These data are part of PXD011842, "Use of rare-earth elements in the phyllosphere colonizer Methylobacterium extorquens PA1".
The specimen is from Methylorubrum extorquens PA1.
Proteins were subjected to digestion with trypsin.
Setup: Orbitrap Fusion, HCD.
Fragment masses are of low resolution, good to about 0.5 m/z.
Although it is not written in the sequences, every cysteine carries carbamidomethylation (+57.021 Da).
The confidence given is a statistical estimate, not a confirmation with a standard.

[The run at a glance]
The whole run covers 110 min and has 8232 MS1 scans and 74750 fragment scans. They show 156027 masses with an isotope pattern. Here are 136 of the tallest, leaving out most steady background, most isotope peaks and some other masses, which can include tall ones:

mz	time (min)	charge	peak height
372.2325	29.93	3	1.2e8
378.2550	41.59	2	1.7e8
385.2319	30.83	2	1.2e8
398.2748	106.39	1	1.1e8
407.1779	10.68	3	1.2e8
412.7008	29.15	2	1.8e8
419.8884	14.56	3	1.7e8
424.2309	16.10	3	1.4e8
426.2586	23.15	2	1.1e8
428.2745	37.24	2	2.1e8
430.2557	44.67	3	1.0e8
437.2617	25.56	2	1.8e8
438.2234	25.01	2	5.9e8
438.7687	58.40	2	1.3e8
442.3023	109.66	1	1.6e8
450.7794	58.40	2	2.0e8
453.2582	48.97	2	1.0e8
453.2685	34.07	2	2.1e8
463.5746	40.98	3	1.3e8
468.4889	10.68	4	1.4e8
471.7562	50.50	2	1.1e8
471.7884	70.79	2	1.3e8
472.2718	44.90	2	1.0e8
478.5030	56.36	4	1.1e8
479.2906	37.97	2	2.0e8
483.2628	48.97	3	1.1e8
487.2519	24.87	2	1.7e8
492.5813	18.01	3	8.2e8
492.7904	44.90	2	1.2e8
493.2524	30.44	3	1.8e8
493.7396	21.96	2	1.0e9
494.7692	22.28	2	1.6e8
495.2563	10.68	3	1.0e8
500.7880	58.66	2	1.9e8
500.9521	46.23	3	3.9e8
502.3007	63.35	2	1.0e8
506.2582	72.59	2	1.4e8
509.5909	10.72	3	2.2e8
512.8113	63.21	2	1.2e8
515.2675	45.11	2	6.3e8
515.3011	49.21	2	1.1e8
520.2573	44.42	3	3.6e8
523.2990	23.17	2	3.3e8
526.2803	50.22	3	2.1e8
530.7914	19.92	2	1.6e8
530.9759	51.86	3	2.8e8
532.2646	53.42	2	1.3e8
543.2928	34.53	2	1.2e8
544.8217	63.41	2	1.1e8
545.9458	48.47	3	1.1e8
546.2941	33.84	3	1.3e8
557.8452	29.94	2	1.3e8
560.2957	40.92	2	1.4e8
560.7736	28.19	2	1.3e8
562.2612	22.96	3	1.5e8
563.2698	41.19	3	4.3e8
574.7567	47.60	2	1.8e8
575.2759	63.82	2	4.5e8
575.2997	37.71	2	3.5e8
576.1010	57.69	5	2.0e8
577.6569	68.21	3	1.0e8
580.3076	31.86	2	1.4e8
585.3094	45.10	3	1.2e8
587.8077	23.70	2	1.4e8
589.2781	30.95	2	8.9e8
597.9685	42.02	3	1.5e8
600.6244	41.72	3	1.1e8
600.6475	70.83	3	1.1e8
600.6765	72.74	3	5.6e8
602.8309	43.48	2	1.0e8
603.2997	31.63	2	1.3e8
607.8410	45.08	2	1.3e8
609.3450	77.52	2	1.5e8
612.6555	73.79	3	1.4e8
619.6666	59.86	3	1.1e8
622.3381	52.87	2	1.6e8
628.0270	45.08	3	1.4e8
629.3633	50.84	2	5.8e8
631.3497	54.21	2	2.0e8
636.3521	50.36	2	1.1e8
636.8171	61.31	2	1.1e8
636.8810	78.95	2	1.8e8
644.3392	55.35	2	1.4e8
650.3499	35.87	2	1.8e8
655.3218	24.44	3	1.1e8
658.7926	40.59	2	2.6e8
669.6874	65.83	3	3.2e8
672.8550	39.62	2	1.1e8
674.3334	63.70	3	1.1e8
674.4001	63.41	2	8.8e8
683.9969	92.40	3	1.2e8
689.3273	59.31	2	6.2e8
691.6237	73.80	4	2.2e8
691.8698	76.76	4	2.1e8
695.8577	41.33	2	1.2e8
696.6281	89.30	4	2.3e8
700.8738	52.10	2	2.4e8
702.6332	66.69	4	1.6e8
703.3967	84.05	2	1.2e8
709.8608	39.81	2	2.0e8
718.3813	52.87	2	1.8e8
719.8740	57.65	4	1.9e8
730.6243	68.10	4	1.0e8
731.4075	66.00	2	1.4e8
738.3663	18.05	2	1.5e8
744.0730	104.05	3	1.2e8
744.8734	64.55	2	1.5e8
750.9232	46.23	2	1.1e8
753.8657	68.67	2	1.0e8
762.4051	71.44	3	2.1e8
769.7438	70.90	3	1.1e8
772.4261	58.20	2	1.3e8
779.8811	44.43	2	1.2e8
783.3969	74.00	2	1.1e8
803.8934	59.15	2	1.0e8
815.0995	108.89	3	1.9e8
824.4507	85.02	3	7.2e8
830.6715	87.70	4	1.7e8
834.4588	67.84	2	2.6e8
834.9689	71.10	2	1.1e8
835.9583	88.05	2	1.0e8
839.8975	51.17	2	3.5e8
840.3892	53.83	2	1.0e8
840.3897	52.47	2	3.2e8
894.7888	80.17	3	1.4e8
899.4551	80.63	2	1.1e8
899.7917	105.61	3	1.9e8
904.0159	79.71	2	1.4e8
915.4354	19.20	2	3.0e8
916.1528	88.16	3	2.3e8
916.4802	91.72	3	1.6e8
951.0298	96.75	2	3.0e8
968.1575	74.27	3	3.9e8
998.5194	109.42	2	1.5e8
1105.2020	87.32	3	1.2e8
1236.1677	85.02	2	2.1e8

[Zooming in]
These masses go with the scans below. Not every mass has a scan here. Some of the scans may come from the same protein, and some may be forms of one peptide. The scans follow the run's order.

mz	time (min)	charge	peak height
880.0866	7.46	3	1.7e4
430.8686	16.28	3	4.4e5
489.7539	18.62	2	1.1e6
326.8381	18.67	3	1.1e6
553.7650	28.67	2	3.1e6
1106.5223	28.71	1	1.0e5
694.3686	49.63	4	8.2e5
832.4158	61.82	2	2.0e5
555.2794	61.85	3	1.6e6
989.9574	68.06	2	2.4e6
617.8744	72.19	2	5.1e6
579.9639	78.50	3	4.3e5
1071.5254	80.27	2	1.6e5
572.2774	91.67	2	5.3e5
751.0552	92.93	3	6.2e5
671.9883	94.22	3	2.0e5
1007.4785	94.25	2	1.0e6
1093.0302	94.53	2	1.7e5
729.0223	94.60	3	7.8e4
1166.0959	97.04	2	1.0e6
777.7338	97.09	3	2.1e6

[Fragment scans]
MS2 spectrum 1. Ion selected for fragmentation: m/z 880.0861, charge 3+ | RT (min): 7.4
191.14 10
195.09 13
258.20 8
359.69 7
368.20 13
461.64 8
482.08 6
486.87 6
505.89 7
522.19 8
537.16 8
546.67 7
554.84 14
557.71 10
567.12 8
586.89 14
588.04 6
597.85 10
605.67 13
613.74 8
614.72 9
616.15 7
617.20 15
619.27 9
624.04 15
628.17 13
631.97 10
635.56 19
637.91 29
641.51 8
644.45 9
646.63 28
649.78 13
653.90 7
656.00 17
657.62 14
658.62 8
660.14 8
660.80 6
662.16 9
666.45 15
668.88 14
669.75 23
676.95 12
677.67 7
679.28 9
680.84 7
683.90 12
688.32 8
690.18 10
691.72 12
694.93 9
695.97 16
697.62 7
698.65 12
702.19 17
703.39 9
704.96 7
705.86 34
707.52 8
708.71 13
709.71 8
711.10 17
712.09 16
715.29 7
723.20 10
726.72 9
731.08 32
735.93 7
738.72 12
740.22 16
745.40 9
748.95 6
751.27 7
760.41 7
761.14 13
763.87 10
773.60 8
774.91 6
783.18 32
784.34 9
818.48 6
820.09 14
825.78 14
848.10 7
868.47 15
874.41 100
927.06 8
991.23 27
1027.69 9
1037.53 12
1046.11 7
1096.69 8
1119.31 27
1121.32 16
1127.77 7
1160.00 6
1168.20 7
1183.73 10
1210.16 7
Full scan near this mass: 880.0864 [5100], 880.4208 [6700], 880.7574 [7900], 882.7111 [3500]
Likeliest peptide: none found

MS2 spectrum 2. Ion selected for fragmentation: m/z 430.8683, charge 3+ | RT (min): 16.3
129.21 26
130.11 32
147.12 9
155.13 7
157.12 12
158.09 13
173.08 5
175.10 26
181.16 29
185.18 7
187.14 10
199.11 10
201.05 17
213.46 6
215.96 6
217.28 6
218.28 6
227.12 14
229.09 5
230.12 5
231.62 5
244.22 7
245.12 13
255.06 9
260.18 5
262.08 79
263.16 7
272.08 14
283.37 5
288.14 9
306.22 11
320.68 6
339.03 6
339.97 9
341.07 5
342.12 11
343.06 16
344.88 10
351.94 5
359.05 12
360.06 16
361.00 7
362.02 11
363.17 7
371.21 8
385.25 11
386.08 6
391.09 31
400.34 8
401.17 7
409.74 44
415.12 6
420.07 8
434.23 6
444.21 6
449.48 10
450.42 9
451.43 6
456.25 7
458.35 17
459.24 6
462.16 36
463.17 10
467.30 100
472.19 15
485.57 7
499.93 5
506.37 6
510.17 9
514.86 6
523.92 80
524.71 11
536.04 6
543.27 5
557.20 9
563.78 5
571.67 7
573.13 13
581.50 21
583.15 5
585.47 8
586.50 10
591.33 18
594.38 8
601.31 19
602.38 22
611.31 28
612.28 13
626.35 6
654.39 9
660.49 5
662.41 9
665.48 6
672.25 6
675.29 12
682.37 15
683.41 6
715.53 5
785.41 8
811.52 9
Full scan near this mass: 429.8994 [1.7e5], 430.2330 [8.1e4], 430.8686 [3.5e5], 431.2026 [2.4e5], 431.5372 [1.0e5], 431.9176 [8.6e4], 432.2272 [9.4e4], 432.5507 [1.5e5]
Likeliest peptide: EDLDRAEAESR
Estimated probability: 99%
Identified fragments: 175.10 y1, 262.08 y2, 391.09 y3, 462.16 y4, 409.74 y7++, 467.30 y8++, 523.92 y9++, 581.50 y10++, 415.12 b7++, 245.12 b2 or y2-NH3, 463.17 y4 isotope

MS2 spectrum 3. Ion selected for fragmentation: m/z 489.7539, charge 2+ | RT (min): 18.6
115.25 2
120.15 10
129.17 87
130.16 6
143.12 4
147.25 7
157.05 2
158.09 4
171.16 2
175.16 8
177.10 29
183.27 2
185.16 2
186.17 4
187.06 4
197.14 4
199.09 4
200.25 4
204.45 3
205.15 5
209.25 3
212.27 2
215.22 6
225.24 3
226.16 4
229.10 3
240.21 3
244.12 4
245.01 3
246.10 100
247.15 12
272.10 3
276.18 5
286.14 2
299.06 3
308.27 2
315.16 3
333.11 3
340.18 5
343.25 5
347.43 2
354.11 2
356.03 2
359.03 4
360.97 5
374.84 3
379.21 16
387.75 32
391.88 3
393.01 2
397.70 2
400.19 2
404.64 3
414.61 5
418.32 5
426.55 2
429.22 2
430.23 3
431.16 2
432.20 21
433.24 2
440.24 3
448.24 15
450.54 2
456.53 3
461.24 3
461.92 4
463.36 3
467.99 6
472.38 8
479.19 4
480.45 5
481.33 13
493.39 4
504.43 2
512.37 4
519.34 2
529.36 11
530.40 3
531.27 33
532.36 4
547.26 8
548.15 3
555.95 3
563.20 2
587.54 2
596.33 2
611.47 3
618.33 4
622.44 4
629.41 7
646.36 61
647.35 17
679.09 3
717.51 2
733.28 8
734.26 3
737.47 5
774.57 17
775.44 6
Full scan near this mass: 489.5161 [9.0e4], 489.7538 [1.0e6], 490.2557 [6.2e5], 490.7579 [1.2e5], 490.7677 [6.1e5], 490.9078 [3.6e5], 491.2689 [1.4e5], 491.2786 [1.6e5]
Likeliest peptide: GFKDVADAR
Estimated probability: 99%
Identified fragments: 175.16 y1, 246.10 y2, 432.20 y4, 531.27 y5, 646.36 y6, 774.57 y7, 387.75 y7++, 205.15 b2, 333.11 b3, 448.24 b4, 547.26 b5, 618.33 b6, 733.28 b7, 157.05 y1-H2O, 158.09 y1-NH3, 229.10 y2-NH3, 315.16 b3-H2O, 430.23 b4-H2O, 529.36 b5-H2O, 177.10 a2, 120.15 immonium F, 433.24 y4 isotope, 530.40 b5-H2O isotope, 532.36 y5 isotope, 548.15 b5 isotope, 647.35 y6 isotope, 734.26 b7 isotope, 775.44 y7 isotope

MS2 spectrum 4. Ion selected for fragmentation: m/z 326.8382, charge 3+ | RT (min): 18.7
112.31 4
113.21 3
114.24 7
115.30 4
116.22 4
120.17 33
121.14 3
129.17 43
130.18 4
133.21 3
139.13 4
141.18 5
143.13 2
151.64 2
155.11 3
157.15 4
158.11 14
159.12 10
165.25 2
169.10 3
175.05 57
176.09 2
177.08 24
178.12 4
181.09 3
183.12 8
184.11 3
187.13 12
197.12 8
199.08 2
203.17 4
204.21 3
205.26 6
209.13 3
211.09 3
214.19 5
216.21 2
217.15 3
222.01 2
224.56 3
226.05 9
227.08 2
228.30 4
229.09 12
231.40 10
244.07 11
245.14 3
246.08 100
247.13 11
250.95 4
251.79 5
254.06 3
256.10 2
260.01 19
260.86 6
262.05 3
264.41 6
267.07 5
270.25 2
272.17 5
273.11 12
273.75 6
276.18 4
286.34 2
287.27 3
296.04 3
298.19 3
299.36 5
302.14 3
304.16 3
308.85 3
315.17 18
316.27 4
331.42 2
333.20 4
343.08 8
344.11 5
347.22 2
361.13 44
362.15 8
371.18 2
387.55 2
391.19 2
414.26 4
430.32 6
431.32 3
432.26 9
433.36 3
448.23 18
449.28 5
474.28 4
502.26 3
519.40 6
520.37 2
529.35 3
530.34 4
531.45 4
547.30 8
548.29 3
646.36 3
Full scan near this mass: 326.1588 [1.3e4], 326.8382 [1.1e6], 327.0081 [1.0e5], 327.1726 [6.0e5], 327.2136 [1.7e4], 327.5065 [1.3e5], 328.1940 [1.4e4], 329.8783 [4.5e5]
Same neutral mass as scan 3, at another charge and at about the same time. The peaks in common include scan 3's b3, b4, b5, y1, y2, y4 and y6.
Likeliest peptide: GFKDVADAR
Estimated probability: 99%
Identified fragments: 175.05 y1, 246.08 y2, 361.13 y3, 432.26 y4, 646.36 y6, 333.20 b3, 448.23 b4, 547.30 b5, 158.11 y1-NH3, 229.09 y2-NH3, 343.08 y3-H2O, 187.13 b2-H2O, 177.08 a2, 120.17 immonium F, 362.15 y3 isotope, 433.36 y4 isotope, 449.28 b4 isotope, 548.29 b5 isotope

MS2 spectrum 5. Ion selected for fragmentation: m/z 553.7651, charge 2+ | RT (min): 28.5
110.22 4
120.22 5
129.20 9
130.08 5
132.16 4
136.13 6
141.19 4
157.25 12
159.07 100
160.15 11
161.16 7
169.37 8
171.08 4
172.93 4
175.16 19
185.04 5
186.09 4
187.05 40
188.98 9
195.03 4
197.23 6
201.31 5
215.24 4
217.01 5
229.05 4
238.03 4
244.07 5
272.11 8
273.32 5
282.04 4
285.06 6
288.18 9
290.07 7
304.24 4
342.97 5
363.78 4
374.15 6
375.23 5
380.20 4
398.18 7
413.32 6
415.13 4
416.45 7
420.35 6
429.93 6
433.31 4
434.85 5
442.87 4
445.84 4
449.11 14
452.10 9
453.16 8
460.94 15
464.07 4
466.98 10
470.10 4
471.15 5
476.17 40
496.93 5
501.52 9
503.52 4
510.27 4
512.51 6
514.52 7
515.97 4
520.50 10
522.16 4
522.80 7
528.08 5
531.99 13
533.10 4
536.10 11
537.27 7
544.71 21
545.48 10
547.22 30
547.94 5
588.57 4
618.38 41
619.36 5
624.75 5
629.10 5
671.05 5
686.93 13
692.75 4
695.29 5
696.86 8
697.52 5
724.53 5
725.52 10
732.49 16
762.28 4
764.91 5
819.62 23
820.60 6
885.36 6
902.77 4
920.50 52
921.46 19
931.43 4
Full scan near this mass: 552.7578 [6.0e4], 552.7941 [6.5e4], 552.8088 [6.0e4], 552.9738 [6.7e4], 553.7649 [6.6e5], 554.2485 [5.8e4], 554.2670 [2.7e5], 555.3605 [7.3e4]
Likeliest peptide: SVTSNAAWDR
Estimated probability: 99%
Identified fragments: 175.16 y1, 290.07 y2, 476.17 y3, 547.22 y4, 618.38 y5, 732.49 y6, 819.62 y7, 920.50 y8, 460.94 y8++, 187.05 b2, 288.18 b3, 157.25 y1-H2O, 272.11 y2-H2O, 501.52 y9-H2O++, 544.71 precursor-H2O++, 619.36 y5 isotope, 820.60 y7 isotope, 921.46 y8 isotope

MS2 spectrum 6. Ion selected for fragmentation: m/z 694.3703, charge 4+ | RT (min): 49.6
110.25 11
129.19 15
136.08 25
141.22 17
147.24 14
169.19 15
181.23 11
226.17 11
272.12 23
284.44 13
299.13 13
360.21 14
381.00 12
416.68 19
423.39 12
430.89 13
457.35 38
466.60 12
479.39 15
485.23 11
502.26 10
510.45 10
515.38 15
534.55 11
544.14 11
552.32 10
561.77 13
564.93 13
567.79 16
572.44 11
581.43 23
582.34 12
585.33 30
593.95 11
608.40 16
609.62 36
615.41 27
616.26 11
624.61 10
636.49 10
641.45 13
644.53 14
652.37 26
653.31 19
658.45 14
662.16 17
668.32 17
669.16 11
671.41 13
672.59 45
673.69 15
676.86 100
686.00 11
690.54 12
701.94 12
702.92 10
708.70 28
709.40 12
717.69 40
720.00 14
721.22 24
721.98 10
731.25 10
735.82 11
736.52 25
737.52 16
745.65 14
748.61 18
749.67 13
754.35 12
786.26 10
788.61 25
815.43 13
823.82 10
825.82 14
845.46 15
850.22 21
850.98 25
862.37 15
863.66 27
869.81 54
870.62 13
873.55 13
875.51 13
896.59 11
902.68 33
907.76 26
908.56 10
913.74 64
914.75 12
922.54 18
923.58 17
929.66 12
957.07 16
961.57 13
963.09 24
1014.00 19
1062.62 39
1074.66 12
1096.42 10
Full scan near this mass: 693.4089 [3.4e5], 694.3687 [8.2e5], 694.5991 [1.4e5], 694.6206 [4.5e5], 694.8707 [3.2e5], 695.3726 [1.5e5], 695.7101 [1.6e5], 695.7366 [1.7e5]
Likeliest peptide: APGAFAHPTVPSAHPYVLVNYQGKPR
Estimated probability: 99%
Identified fragments: 272.12 y2, 457.35 y4, 585.33 y5, 862.37 y7, 961.57 y8, 1074.66 y9, 717.69 y12++, 786.26 y13++, 913.74 y16++, 609.62 y16+++, 963.09 y17++, 869.81 y24+++, 169.19 b2, 226.17 b3, 515.38 b6, 652.37 b7, 671.41 b14++, 720.00 b15++, 850.98 b17++, 907.76 b18++, 957.07 b19++, 1014.00 b20++ or y18++, 136.08 immonium Y

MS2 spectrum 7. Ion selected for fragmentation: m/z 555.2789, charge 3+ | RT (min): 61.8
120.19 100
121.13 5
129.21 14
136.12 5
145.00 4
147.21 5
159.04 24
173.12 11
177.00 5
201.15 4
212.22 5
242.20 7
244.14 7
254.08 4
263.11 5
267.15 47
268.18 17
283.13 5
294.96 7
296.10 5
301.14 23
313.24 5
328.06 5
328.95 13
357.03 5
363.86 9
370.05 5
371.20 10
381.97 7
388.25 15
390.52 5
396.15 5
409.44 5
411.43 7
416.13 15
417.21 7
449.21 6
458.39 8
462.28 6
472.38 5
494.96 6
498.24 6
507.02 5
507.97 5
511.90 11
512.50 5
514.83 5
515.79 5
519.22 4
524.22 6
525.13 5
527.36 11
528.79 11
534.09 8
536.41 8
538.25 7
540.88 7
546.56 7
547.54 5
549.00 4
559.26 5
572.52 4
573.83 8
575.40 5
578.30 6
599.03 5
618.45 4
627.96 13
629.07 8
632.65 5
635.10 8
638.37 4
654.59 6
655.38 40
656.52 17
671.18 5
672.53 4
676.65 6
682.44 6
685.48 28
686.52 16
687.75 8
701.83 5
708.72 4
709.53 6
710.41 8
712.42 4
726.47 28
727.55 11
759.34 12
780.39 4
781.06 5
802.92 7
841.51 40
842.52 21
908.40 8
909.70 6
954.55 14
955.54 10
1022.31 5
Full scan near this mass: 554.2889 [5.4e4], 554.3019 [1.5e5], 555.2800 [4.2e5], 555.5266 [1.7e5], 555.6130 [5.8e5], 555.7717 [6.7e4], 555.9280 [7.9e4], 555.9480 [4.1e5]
Likeliest peptide: FFDGGWIDAPTRPGK
Estimated probability: 99%
Identified fragments: 147.21 y1, 301.14 y3, 655.38 y6, 726.47 y7, 363.86 y7++, 841.51 y8, 954.55 y9, 627.96 y12++, 685.48 y13++, 524.22 b5, 129.21 y1-H2O, 638.37 y6-NH3, 449.21 b4-H2O, 267.15 a2, 759.34 b14++ or y14++, 120.19 immonium F, 159.04 immonium W, 656.52 y6 isotope, 727.55 y7 isotope, 842.52 y8 isotope, 955.54 y9 isotope

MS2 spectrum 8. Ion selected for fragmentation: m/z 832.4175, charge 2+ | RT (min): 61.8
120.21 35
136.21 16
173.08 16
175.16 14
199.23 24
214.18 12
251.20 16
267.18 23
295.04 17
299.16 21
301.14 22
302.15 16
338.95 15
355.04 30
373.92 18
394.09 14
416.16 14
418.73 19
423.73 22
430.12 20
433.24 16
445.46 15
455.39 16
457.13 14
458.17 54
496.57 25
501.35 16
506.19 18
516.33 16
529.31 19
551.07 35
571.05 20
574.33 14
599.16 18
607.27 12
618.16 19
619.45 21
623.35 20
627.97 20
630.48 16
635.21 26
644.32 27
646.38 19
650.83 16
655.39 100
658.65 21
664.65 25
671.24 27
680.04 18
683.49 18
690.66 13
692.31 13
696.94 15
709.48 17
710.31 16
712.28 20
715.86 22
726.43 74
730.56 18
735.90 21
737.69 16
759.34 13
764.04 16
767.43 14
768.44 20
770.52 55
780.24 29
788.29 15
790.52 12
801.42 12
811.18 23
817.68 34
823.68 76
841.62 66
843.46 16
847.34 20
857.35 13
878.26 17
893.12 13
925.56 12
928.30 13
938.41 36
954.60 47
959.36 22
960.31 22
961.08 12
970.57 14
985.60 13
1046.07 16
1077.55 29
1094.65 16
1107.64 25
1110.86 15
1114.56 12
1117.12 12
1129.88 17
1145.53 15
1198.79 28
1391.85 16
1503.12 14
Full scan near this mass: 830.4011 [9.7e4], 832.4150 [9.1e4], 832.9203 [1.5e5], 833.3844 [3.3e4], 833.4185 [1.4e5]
The same neutral mass as scan 7, at another charge and at about the same time. Recurring here: that scan's y3, y6, y7, y8, y9 and y12++.
Likeliest peptide: FFDGGWIDAPTRPGK
Estimated probability: 99%
Identified fragments: 301.14 y3, 655.39 y6, 726.43 y7, 841.62 y8, 954.60 y9, 571.05 y10++, 627.97 y12++, 295.04 b2, 710.31 b6, 938.41 b8, 506.19 b5-H2O, 692.31 b6-H2O, 267.18 a2, 823.68 precursor-H2O++

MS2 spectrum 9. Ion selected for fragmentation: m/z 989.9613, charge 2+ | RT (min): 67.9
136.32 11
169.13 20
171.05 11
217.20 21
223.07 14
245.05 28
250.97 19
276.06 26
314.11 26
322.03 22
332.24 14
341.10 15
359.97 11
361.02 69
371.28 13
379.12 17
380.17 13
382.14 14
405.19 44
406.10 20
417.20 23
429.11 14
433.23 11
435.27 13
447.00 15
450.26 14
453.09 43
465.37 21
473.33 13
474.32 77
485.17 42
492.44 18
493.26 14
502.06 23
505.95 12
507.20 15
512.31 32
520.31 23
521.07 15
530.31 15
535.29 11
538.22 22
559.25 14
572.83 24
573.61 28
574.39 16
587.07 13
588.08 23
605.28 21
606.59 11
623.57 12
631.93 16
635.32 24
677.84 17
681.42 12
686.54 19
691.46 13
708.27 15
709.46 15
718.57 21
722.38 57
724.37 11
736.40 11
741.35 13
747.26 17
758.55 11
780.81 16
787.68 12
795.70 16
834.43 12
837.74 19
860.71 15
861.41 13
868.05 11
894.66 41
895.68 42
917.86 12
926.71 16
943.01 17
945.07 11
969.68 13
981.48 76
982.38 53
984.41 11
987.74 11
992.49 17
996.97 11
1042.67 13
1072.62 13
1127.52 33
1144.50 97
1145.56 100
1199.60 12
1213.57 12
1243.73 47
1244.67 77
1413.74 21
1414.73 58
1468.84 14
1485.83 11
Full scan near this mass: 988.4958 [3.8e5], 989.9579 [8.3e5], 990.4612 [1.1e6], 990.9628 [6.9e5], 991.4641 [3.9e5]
Likeliest peptide: LMSYAGLVYSGDTTDETR
Estimated probability: 99%
Identified fragments: 276.06 y2, 405.19 y3, 520.31 y4, 722.38 y6, 894.66 y8, 981.48 y9, 1144.50 y10, 572.83 y10++, 1243.73 y11, 1413.74 y13, 868.05 y16++, 245.05 b2, 332.24 b3, 736.40 b7, 314.11 b3-H2O, 605.28 b6-H2O, 217.20 a2, 136.32 immonium Y, 982.38 y9 isotope

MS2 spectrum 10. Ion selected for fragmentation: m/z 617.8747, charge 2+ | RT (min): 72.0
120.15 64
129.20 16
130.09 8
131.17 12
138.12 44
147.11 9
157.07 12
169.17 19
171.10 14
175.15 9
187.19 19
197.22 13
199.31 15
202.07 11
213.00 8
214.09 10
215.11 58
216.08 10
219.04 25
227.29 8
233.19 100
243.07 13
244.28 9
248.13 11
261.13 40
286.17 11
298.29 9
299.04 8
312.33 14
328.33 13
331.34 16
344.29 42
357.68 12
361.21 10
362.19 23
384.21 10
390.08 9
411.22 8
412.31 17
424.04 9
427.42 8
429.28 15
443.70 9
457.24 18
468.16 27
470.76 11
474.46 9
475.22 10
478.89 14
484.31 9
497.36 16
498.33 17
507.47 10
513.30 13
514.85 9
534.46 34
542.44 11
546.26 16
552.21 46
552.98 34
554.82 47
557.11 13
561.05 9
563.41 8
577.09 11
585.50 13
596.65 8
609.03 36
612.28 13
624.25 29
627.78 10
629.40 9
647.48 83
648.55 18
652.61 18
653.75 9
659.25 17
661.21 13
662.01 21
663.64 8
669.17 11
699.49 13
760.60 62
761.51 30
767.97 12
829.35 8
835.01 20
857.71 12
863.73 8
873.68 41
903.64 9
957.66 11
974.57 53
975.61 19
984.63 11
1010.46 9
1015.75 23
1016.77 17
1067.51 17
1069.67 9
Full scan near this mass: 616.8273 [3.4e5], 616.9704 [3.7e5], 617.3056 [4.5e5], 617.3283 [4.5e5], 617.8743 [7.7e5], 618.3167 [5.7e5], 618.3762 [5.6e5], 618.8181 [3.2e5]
Likeliest peptide: IFTLITNTLAK
Estimated probability: 99%
Identified fragments: 147.11 y1, 331.34 y3, 546.26 y5, 647.48 y6, 760.60 y7, 873.68 y8, 974.57 y9, 261.13 b2, 362.19 b3, 475.22 b4, 129.20 y1-H2O, 243.07 b2-H2O, 344.29 b3-H2O, 457.24 b4-H2O, 233.19 a2, 609.03 precursor-H2O++, 120.15 immonium F, 648.55 y6 isotope, 761.51 y7 isotope, 975.61 y9 isotope

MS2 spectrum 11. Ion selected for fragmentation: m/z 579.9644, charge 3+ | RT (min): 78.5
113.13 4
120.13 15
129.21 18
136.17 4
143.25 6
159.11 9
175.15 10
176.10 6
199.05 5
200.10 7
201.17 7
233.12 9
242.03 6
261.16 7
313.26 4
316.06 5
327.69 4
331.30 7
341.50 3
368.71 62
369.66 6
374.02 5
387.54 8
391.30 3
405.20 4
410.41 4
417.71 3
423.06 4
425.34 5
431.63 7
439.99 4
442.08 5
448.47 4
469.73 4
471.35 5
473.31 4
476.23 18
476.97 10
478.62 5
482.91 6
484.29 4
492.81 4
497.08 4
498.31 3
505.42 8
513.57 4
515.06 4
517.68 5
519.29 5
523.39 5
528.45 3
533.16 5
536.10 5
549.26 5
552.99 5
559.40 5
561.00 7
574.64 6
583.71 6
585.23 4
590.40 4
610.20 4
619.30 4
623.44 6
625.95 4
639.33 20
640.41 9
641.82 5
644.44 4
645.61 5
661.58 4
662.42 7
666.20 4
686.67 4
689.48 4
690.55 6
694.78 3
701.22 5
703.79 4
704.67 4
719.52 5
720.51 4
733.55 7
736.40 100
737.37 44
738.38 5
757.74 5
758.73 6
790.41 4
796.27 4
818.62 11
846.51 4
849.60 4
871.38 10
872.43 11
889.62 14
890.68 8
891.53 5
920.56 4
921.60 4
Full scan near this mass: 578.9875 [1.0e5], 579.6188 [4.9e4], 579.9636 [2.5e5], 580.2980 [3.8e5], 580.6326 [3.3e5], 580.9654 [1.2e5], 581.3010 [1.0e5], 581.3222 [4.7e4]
Likeliest peptide: AKWFGVEALPYWDR
Estimated probability: 98%
Identified fragments: 175.15 y1, 476.23 y3, 639.33 y4, 736.40 y5, 368.71 y5++, 920.56 y7, 200.10 b2, 590.40 b5, 689.48 b6, 889.62 b8, 872.43 b8-NH3, 120.13 immonium F, 136.17 immonium Y, 159.11 immonium W, 640.41 y4 isotope, 737.37 y5 isotope, 890.68 b8 isotope

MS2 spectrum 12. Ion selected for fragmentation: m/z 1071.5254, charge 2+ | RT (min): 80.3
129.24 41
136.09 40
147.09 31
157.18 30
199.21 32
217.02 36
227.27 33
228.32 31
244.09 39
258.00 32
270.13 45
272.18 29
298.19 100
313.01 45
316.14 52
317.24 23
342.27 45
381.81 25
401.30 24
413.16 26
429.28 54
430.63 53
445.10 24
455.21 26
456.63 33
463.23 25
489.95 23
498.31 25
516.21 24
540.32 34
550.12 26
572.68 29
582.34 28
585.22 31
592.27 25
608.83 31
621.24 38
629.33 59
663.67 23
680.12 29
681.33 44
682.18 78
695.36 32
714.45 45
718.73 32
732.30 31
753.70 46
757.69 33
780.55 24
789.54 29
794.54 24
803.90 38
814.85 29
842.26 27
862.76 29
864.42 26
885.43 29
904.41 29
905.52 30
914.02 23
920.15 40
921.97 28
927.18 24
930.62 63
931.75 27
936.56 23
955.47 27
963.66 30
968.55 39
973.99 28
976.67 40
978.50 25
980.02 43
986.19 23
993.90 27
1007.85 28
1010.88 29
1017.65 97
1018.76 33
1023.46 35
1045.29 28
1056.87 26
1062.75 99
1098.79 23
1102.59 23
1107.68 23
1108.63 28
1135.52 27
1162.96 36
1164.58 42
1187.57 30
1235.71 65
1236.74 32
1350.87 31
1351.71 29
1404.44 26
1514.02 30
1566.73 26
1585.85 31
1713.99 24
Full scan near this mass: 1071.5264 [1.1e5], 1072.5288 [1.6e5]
Likeliest peptide: DTVLEAYDAFSPDMAGIAKK
Estimated probability: 99%
Identified fragments: 147.09 y1, 930.62 y9, 1017.65 y10, 1164.58 y11, 1235.71 y12, 1350.87 y13, 757.69 y14++, 1713.99 y16, 914.02 y17++, 963.66 y18++, 217.02 b2, 316.14 b3, 429.28 b4, 629.33 b6, 978.50 b9, 498.31 y5-H2O, 199.21 b2-H2O, 298.19 b3-H2O, 540.32 b5-H2O, 401.30 a4, 1062.75 precursor-H2O++, 136.09 immonium Y, 931.75 y9 isotope, 1018.76 y10 isotope, 1236.74 y12 isotope, 1351.71 y13 isotope

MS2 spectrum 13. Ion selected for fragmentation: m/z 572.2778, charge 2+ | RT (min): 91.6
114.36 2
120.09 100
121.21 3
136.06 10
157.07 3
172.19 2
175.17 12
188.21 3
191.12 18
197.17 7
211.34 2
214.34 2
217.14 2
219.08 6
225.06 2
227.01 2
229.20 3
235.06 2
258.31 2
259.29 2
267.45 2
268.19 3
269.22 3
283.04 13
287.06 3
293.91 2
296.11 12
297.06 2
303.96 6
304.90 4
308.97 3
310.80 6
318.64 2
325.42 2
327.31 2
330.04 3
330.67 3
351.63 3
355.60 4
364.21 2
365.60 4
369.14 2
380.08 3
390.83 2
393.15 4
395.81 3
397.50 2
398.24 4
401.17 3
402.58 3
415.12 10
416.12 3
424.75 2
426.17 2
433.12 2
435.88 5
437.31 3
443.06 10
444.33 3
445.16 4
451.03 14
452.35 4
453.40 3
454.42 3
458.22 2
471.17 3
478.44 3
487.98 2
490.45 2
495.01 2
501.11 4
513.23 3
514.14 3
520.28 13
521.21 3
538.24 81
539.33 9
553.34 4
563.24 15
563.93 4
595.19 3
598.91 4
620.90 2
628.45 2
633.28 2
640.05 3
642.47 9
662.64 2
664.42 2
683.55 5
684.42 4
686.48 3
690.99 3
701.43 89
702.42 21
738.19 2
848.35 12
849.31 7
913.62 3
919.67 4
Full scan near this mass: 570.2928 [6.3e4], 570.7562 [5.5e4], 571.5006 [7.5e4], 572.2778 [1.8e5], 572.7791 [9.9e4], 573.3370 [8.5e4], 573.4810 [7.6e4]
Likeliest peptide: (-17.03)-QIAFYSFER
Estimated probability: 99%
Identified fragments: 175.17 y1, 451.03 y3, 538.24 y4, 701.43 y5, 848.35 y6, 225.06 b2, 296.11 b3, 443.06 b4, 520.28 y4-H2O, 426.17 b4-NH3, 197.17 a2, 268.19 a3, 415.12 a4, 563.24 precursor-H2O++, 120.09 immonium F, 136.06 immonium Y, 539.33 y4 isotope, 702.42 y5 isotope, 849.31 y6 isotope

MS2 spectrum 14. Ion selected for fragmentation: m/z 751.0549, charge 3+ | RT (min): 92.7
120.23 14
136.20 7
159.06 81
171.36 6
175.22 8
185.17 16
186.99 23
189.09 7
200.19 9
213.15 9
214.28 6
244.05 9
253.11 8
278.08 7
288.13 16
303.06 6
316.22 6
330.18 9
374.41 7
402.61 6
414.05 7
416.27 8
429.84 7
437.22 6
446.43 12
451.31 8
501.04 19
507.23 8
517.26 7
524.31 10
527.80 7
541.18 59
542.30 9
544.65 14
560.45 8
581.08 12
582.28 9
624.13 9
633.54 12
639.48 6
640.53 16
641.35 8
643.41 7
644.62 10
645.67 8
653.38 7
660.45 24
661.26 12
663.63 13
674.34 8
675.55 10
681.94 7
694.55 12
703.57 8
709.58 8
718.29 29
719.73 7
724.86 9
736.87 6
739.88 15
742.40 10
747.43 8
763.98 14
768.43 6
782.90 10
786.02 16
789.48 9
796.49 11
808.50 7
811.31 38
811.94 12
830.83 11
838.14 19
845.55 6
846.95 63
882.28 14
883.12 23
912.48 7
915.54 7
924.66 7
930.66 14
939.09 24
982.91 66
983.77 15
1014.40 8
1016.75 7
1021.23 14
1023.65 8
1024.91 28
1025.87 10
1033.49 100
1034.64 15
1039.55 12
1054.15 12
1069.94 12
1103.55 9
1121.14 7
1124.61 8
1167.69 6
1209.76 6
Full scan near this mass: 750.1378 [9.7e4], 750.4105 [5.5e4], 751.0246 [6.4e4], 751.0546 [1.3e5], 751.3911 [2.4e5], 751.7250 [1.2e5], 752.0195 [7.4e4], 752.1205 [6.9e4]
Relative to scan 5, this peptide measures about 1144.63 Da heavier. Recurring here: that scan's b2 and y1. Shifted by that mass, divided by the ion's charge: scan 5's y8++ to 1033.49 (y18++ here).
Likeliest peptide: SVTSNAAWDRLFNETIASLR
Estimated probability: 99%
Identified fragments: 175.22 y1, 446.43 y4, 789.48 y7, 718.29 y12++, 811.31 y13++, 541.18 y13+++, 882.28 y15++, 1033.49 y18++, 186.99 b2, 544.65 b10++, 796.49 b14++, 643.41 y6-NH3, 288.13 y2 or b3, 660.45 y6 or y11++, 939.09 b17++ or y16++, 982.91 y17++ or b18++, 120.23 immonium F, 159.06 immonium W

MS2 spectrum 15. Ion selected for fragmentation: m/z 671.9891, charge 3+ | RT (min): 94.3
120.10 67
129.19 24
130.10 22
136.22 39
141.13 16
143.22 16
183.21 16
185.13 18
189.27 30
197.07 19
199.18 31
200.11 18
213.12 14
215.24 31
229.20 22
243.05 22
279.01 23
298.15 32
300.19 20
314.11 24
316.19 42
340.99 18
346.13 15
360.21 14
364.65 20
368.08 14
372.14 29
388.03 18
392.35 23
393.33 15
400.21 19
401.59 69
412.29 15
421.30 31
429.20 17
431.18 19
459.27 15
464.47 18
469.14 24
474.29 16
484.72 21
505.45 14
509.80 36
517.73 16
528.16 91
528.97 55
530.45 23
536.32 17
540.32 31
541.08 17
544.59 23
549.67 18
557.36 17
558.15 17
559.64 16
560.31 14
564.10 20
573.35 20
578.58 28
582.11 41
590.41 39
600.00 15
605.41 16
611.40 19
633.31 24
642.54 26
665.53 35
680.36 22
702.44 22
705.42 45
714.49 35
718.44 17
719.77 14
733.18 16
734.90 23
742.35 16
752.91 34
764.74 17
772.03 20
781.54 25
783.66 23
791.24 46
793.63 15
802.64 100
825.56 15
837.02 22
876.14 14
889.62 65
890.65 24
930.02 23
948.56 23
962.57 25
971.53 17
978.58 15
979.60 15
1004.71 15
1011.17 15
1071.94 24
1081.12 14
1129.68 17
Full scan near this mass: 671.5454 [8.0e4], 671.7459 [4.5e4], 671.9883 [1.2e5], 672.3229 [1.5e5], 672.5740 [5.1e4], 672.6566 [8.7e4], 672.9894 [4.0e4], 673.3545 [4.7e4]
Relative to scan 12, the neutral mass is about 128.09 Da lighter. Recurring here: that scan's b3 and b9. Shifted by that mass: scan 12's y9 to 802.64 (y8 here), y10 to 889.62 (y9 here).
Likeliest peptide: DTVLEAYDAFSPDMAGIAK
Estimated probability: 99%
Identified fragments: 459.27 y5, 590.41 y6, 705.42 y7, 802.64 y8, 889.62 y9, 793.63 y15++, 316.19 b3, 978.58 b9, 129.19 y1-H2O, 573.35 y6-NH3, 199.18 b2-H2O, 540.32 b5-H2O, 611.40 b6-H2O, 189.27 a2, 120.10 immonium F, 136.22 immonium Y, 890.65 y9 isotope

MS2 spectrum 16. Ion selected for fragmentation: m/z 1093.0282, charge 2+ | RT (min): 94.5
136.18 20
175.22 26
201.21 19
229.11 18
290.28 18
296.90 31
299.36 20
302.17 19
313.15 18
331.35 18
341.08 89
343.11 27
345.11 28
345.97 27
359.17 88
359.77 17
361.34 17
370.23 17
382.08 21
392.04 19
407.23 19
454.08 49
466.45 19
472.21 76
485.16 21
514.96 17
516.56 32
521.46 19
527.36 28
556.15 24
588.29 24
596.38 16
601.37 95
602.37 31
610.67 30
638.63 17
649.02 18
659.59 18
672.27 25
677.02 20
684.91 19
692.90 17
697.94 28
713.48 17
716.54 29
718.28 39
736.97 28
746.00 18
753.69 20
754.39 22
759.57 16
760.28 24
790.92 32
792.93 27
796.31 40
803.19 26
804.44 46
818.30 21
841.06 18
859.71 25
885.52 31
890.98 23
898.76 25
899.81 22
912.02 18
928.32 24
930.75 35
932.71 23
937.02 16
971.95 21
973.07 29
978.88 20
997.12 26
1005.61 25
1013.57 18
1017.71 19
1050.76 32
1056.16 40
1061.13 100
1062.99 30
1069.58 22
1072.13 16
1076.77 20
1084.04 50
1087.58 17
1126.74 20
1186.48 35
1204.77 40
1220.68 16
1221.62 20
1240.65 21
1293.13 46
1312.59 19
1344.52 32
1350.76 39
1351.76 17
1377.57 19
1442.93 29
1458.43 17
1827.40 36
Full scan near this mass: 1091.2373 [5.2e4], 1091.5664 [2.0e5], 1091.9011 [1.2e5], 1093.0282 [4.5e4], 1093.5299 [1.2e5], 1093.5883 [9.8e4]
Compared with scan 12, the neutral mass is about 43.01 Da heavier. Shared peaks include that scan's y9, y10 and y13. Moved by the same mass: that scan's b3 to 359.17, b4 to 472.21, b6 to 672.27.
Likeliest peptide: (+43.01)-DTVLEAYDAFSPDMAGIAKK
Estimated probability: 85%
Close rivals: other (confidence 15%)
Identified fragments: 516.56 y5, 718.28 y7, 930.75 y9, 1017.71 y10, 1350.76 y13, 792.93 y15++, 359.17 b3, 472.21 b4, 601.37 b5, 672.27 b6, 341.08 b3-H2O, 331.35 a3, 1084.04 precursor-H2O++, 136.18 immonium Y, 602.37 b5 isotope, 1351.76 y13 isotope

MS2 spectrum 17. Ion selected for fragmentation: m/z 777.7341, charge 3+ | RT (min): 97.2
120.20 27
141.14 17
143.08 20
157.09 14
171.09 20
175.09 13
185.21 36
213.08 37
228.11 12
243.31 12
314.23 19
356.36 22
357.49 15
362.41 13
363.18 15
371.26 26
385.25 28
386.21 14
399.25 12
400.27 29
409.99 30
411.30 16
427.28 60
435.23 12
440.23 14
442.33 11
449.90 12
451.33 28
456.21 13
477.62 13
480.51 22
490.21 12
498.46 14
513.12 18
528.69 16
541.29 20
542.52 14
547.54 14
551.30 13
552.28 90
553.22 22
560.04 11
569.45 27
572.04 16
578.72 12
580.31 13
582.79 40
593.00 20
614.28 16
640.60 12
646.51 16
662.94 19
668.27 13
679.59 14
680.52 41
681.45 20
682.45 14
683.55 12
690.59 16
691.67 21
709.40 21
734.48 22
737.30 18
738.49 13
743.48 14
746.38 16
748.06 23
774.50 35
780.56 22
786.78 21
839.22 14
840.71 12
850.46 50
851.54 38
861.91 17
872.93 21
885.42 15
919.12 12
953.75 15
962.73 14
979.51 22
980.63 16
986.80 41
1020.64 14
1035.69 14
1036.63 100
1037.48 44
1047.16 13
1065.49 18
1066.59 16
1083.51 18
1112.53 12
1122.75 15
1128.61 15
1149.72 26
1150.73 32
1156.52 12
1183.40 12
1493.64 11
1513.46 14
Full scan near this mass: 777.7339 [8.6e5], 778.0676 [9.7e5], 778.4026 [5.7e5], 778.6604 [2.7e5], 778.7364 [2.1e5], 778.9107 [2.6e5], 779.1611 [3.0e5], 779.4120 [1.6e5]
Likeliest peptide: IAEIAAGPDASSVLGEAVQTFER
Estimated probability: 99%
Identified fragments: 175.09 y1, 451.33 y3, 552.28 y4, 680.52 y5, 850.46 y7, 979.51 y8, 1036.63 y9, 1149.72 y10, 185.21 b2, 314.23 b3, 427.28 b4, 498.46 b5, 569.45 b6, 582.79 b13-H2O++, 120.20 immonium F, 553.22 y4 isotope, 681.45 y5 isotope, 980.63 y8 isotope, 1037.48 y9 isotope

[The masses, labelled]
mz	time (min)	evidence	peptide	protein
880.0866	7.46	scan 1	unlabelled	-
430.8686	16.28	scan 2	EDLDRAEAESR	M3 family oligoendopeptidase (A0AAX3W9E2)
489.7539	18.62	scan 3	GFKDVADAR	M3 family oligoendopeptidase (A0AAX3W9E2)
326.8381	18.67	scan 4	GFKDVADAR	M3 family oligoendopeptidase (A0AAX3W9E2)
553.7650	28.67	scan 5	SVTSNAAWDR	M3 family oligoendopeptidase (A0AAX3W9E2)
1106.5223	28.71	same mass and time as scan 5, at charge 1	SVTSNAAWDR	M3 family oligoendopeptidase (A0AAX3W9E2)
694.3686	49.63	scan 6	APGAFAHPTVPSAHPYVLVNYQGKPR	M3 family oligoendopeptidase (A0AAX3W9E2)
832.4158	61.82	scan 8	FFDGGWIDAPTRPGK	M3 family oligoendopeptidase (A0AAX3W9E2)
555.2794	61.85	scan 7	FFDGGWIDAPTRPGK	M3 family oligoendopeptidase (A0AAX3W9E2)
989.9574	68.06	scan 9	LMSYAGLVYSGDTTDETR	M3 family oligoendopeptidase (A0AAX3W9E2)
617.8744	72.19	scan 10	IFTLITNTLAK	M3 family oligoendopeptidase (A0AAX3W9E2)
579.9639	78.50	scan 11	AKWFGVEALPYWDR	M3 family oligoendopeptidase (A0AAX3W9E2)
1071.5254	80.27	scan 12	DTVLEAYDAFSPDMAGIAKK	M3 family oligoendopeptidase (A0AAX3W9E2)
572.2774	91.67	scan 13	(-17.03)-QIAFYSFER	M3 family oligoendopeptidase (A0AAX3W9E2)
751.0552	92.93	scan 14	SVTSNAAWDRLFNETIASLR	M3 family oligoendopeptidase (A0AAX3W9E2)
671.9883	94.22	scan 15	DTVLEAYDAFSPDMAGIAK	M3 family oligoendopeptidase (A0AAX3W9E2)
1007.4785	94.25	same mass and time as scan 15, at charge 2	DTVLEAYDAFSPDMAGIAK	M3 family oligoendopeptidase (A0AAX3W9E2)
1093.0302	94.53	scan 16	(+43.01)-DTVLEAYDAFSPDMAGIAKK	M3 family oligoendopeptidase (A0AAX3W9E2)
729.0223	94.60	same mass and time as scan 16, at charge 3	(+43.01)-DTVLEAYDAFSPDMAGIAKK	M3 family oligoendopeptidase (A0AAX3W9E2)
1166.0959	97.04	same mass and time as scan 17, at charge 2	IAEIAAGPDASSVLGEAVQTFER	M3 family oligoendopeptidase (A0AAX3W9E2)
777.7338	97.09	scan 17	IAEIAAGPDASSVLGEAVQTFER	M3 family oligoendopeptidase (A0AAX3W9E2)

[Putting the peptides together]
- Scans 2, 3, 4, 5, 6, 7, 8, 9, 10, 11, 12, 13, 14, 15, 16 and 17: 13 peptides of M3 family oligoendopeptidase (KEC54_15475, A0AAX3W9E2, Methylorubrum extorquens). These scans cover residues 55-65, 75-97, 105-122, 194-213, 255-265, 275-283, 317-330, 349-409 and 485-493 of its 625 residues.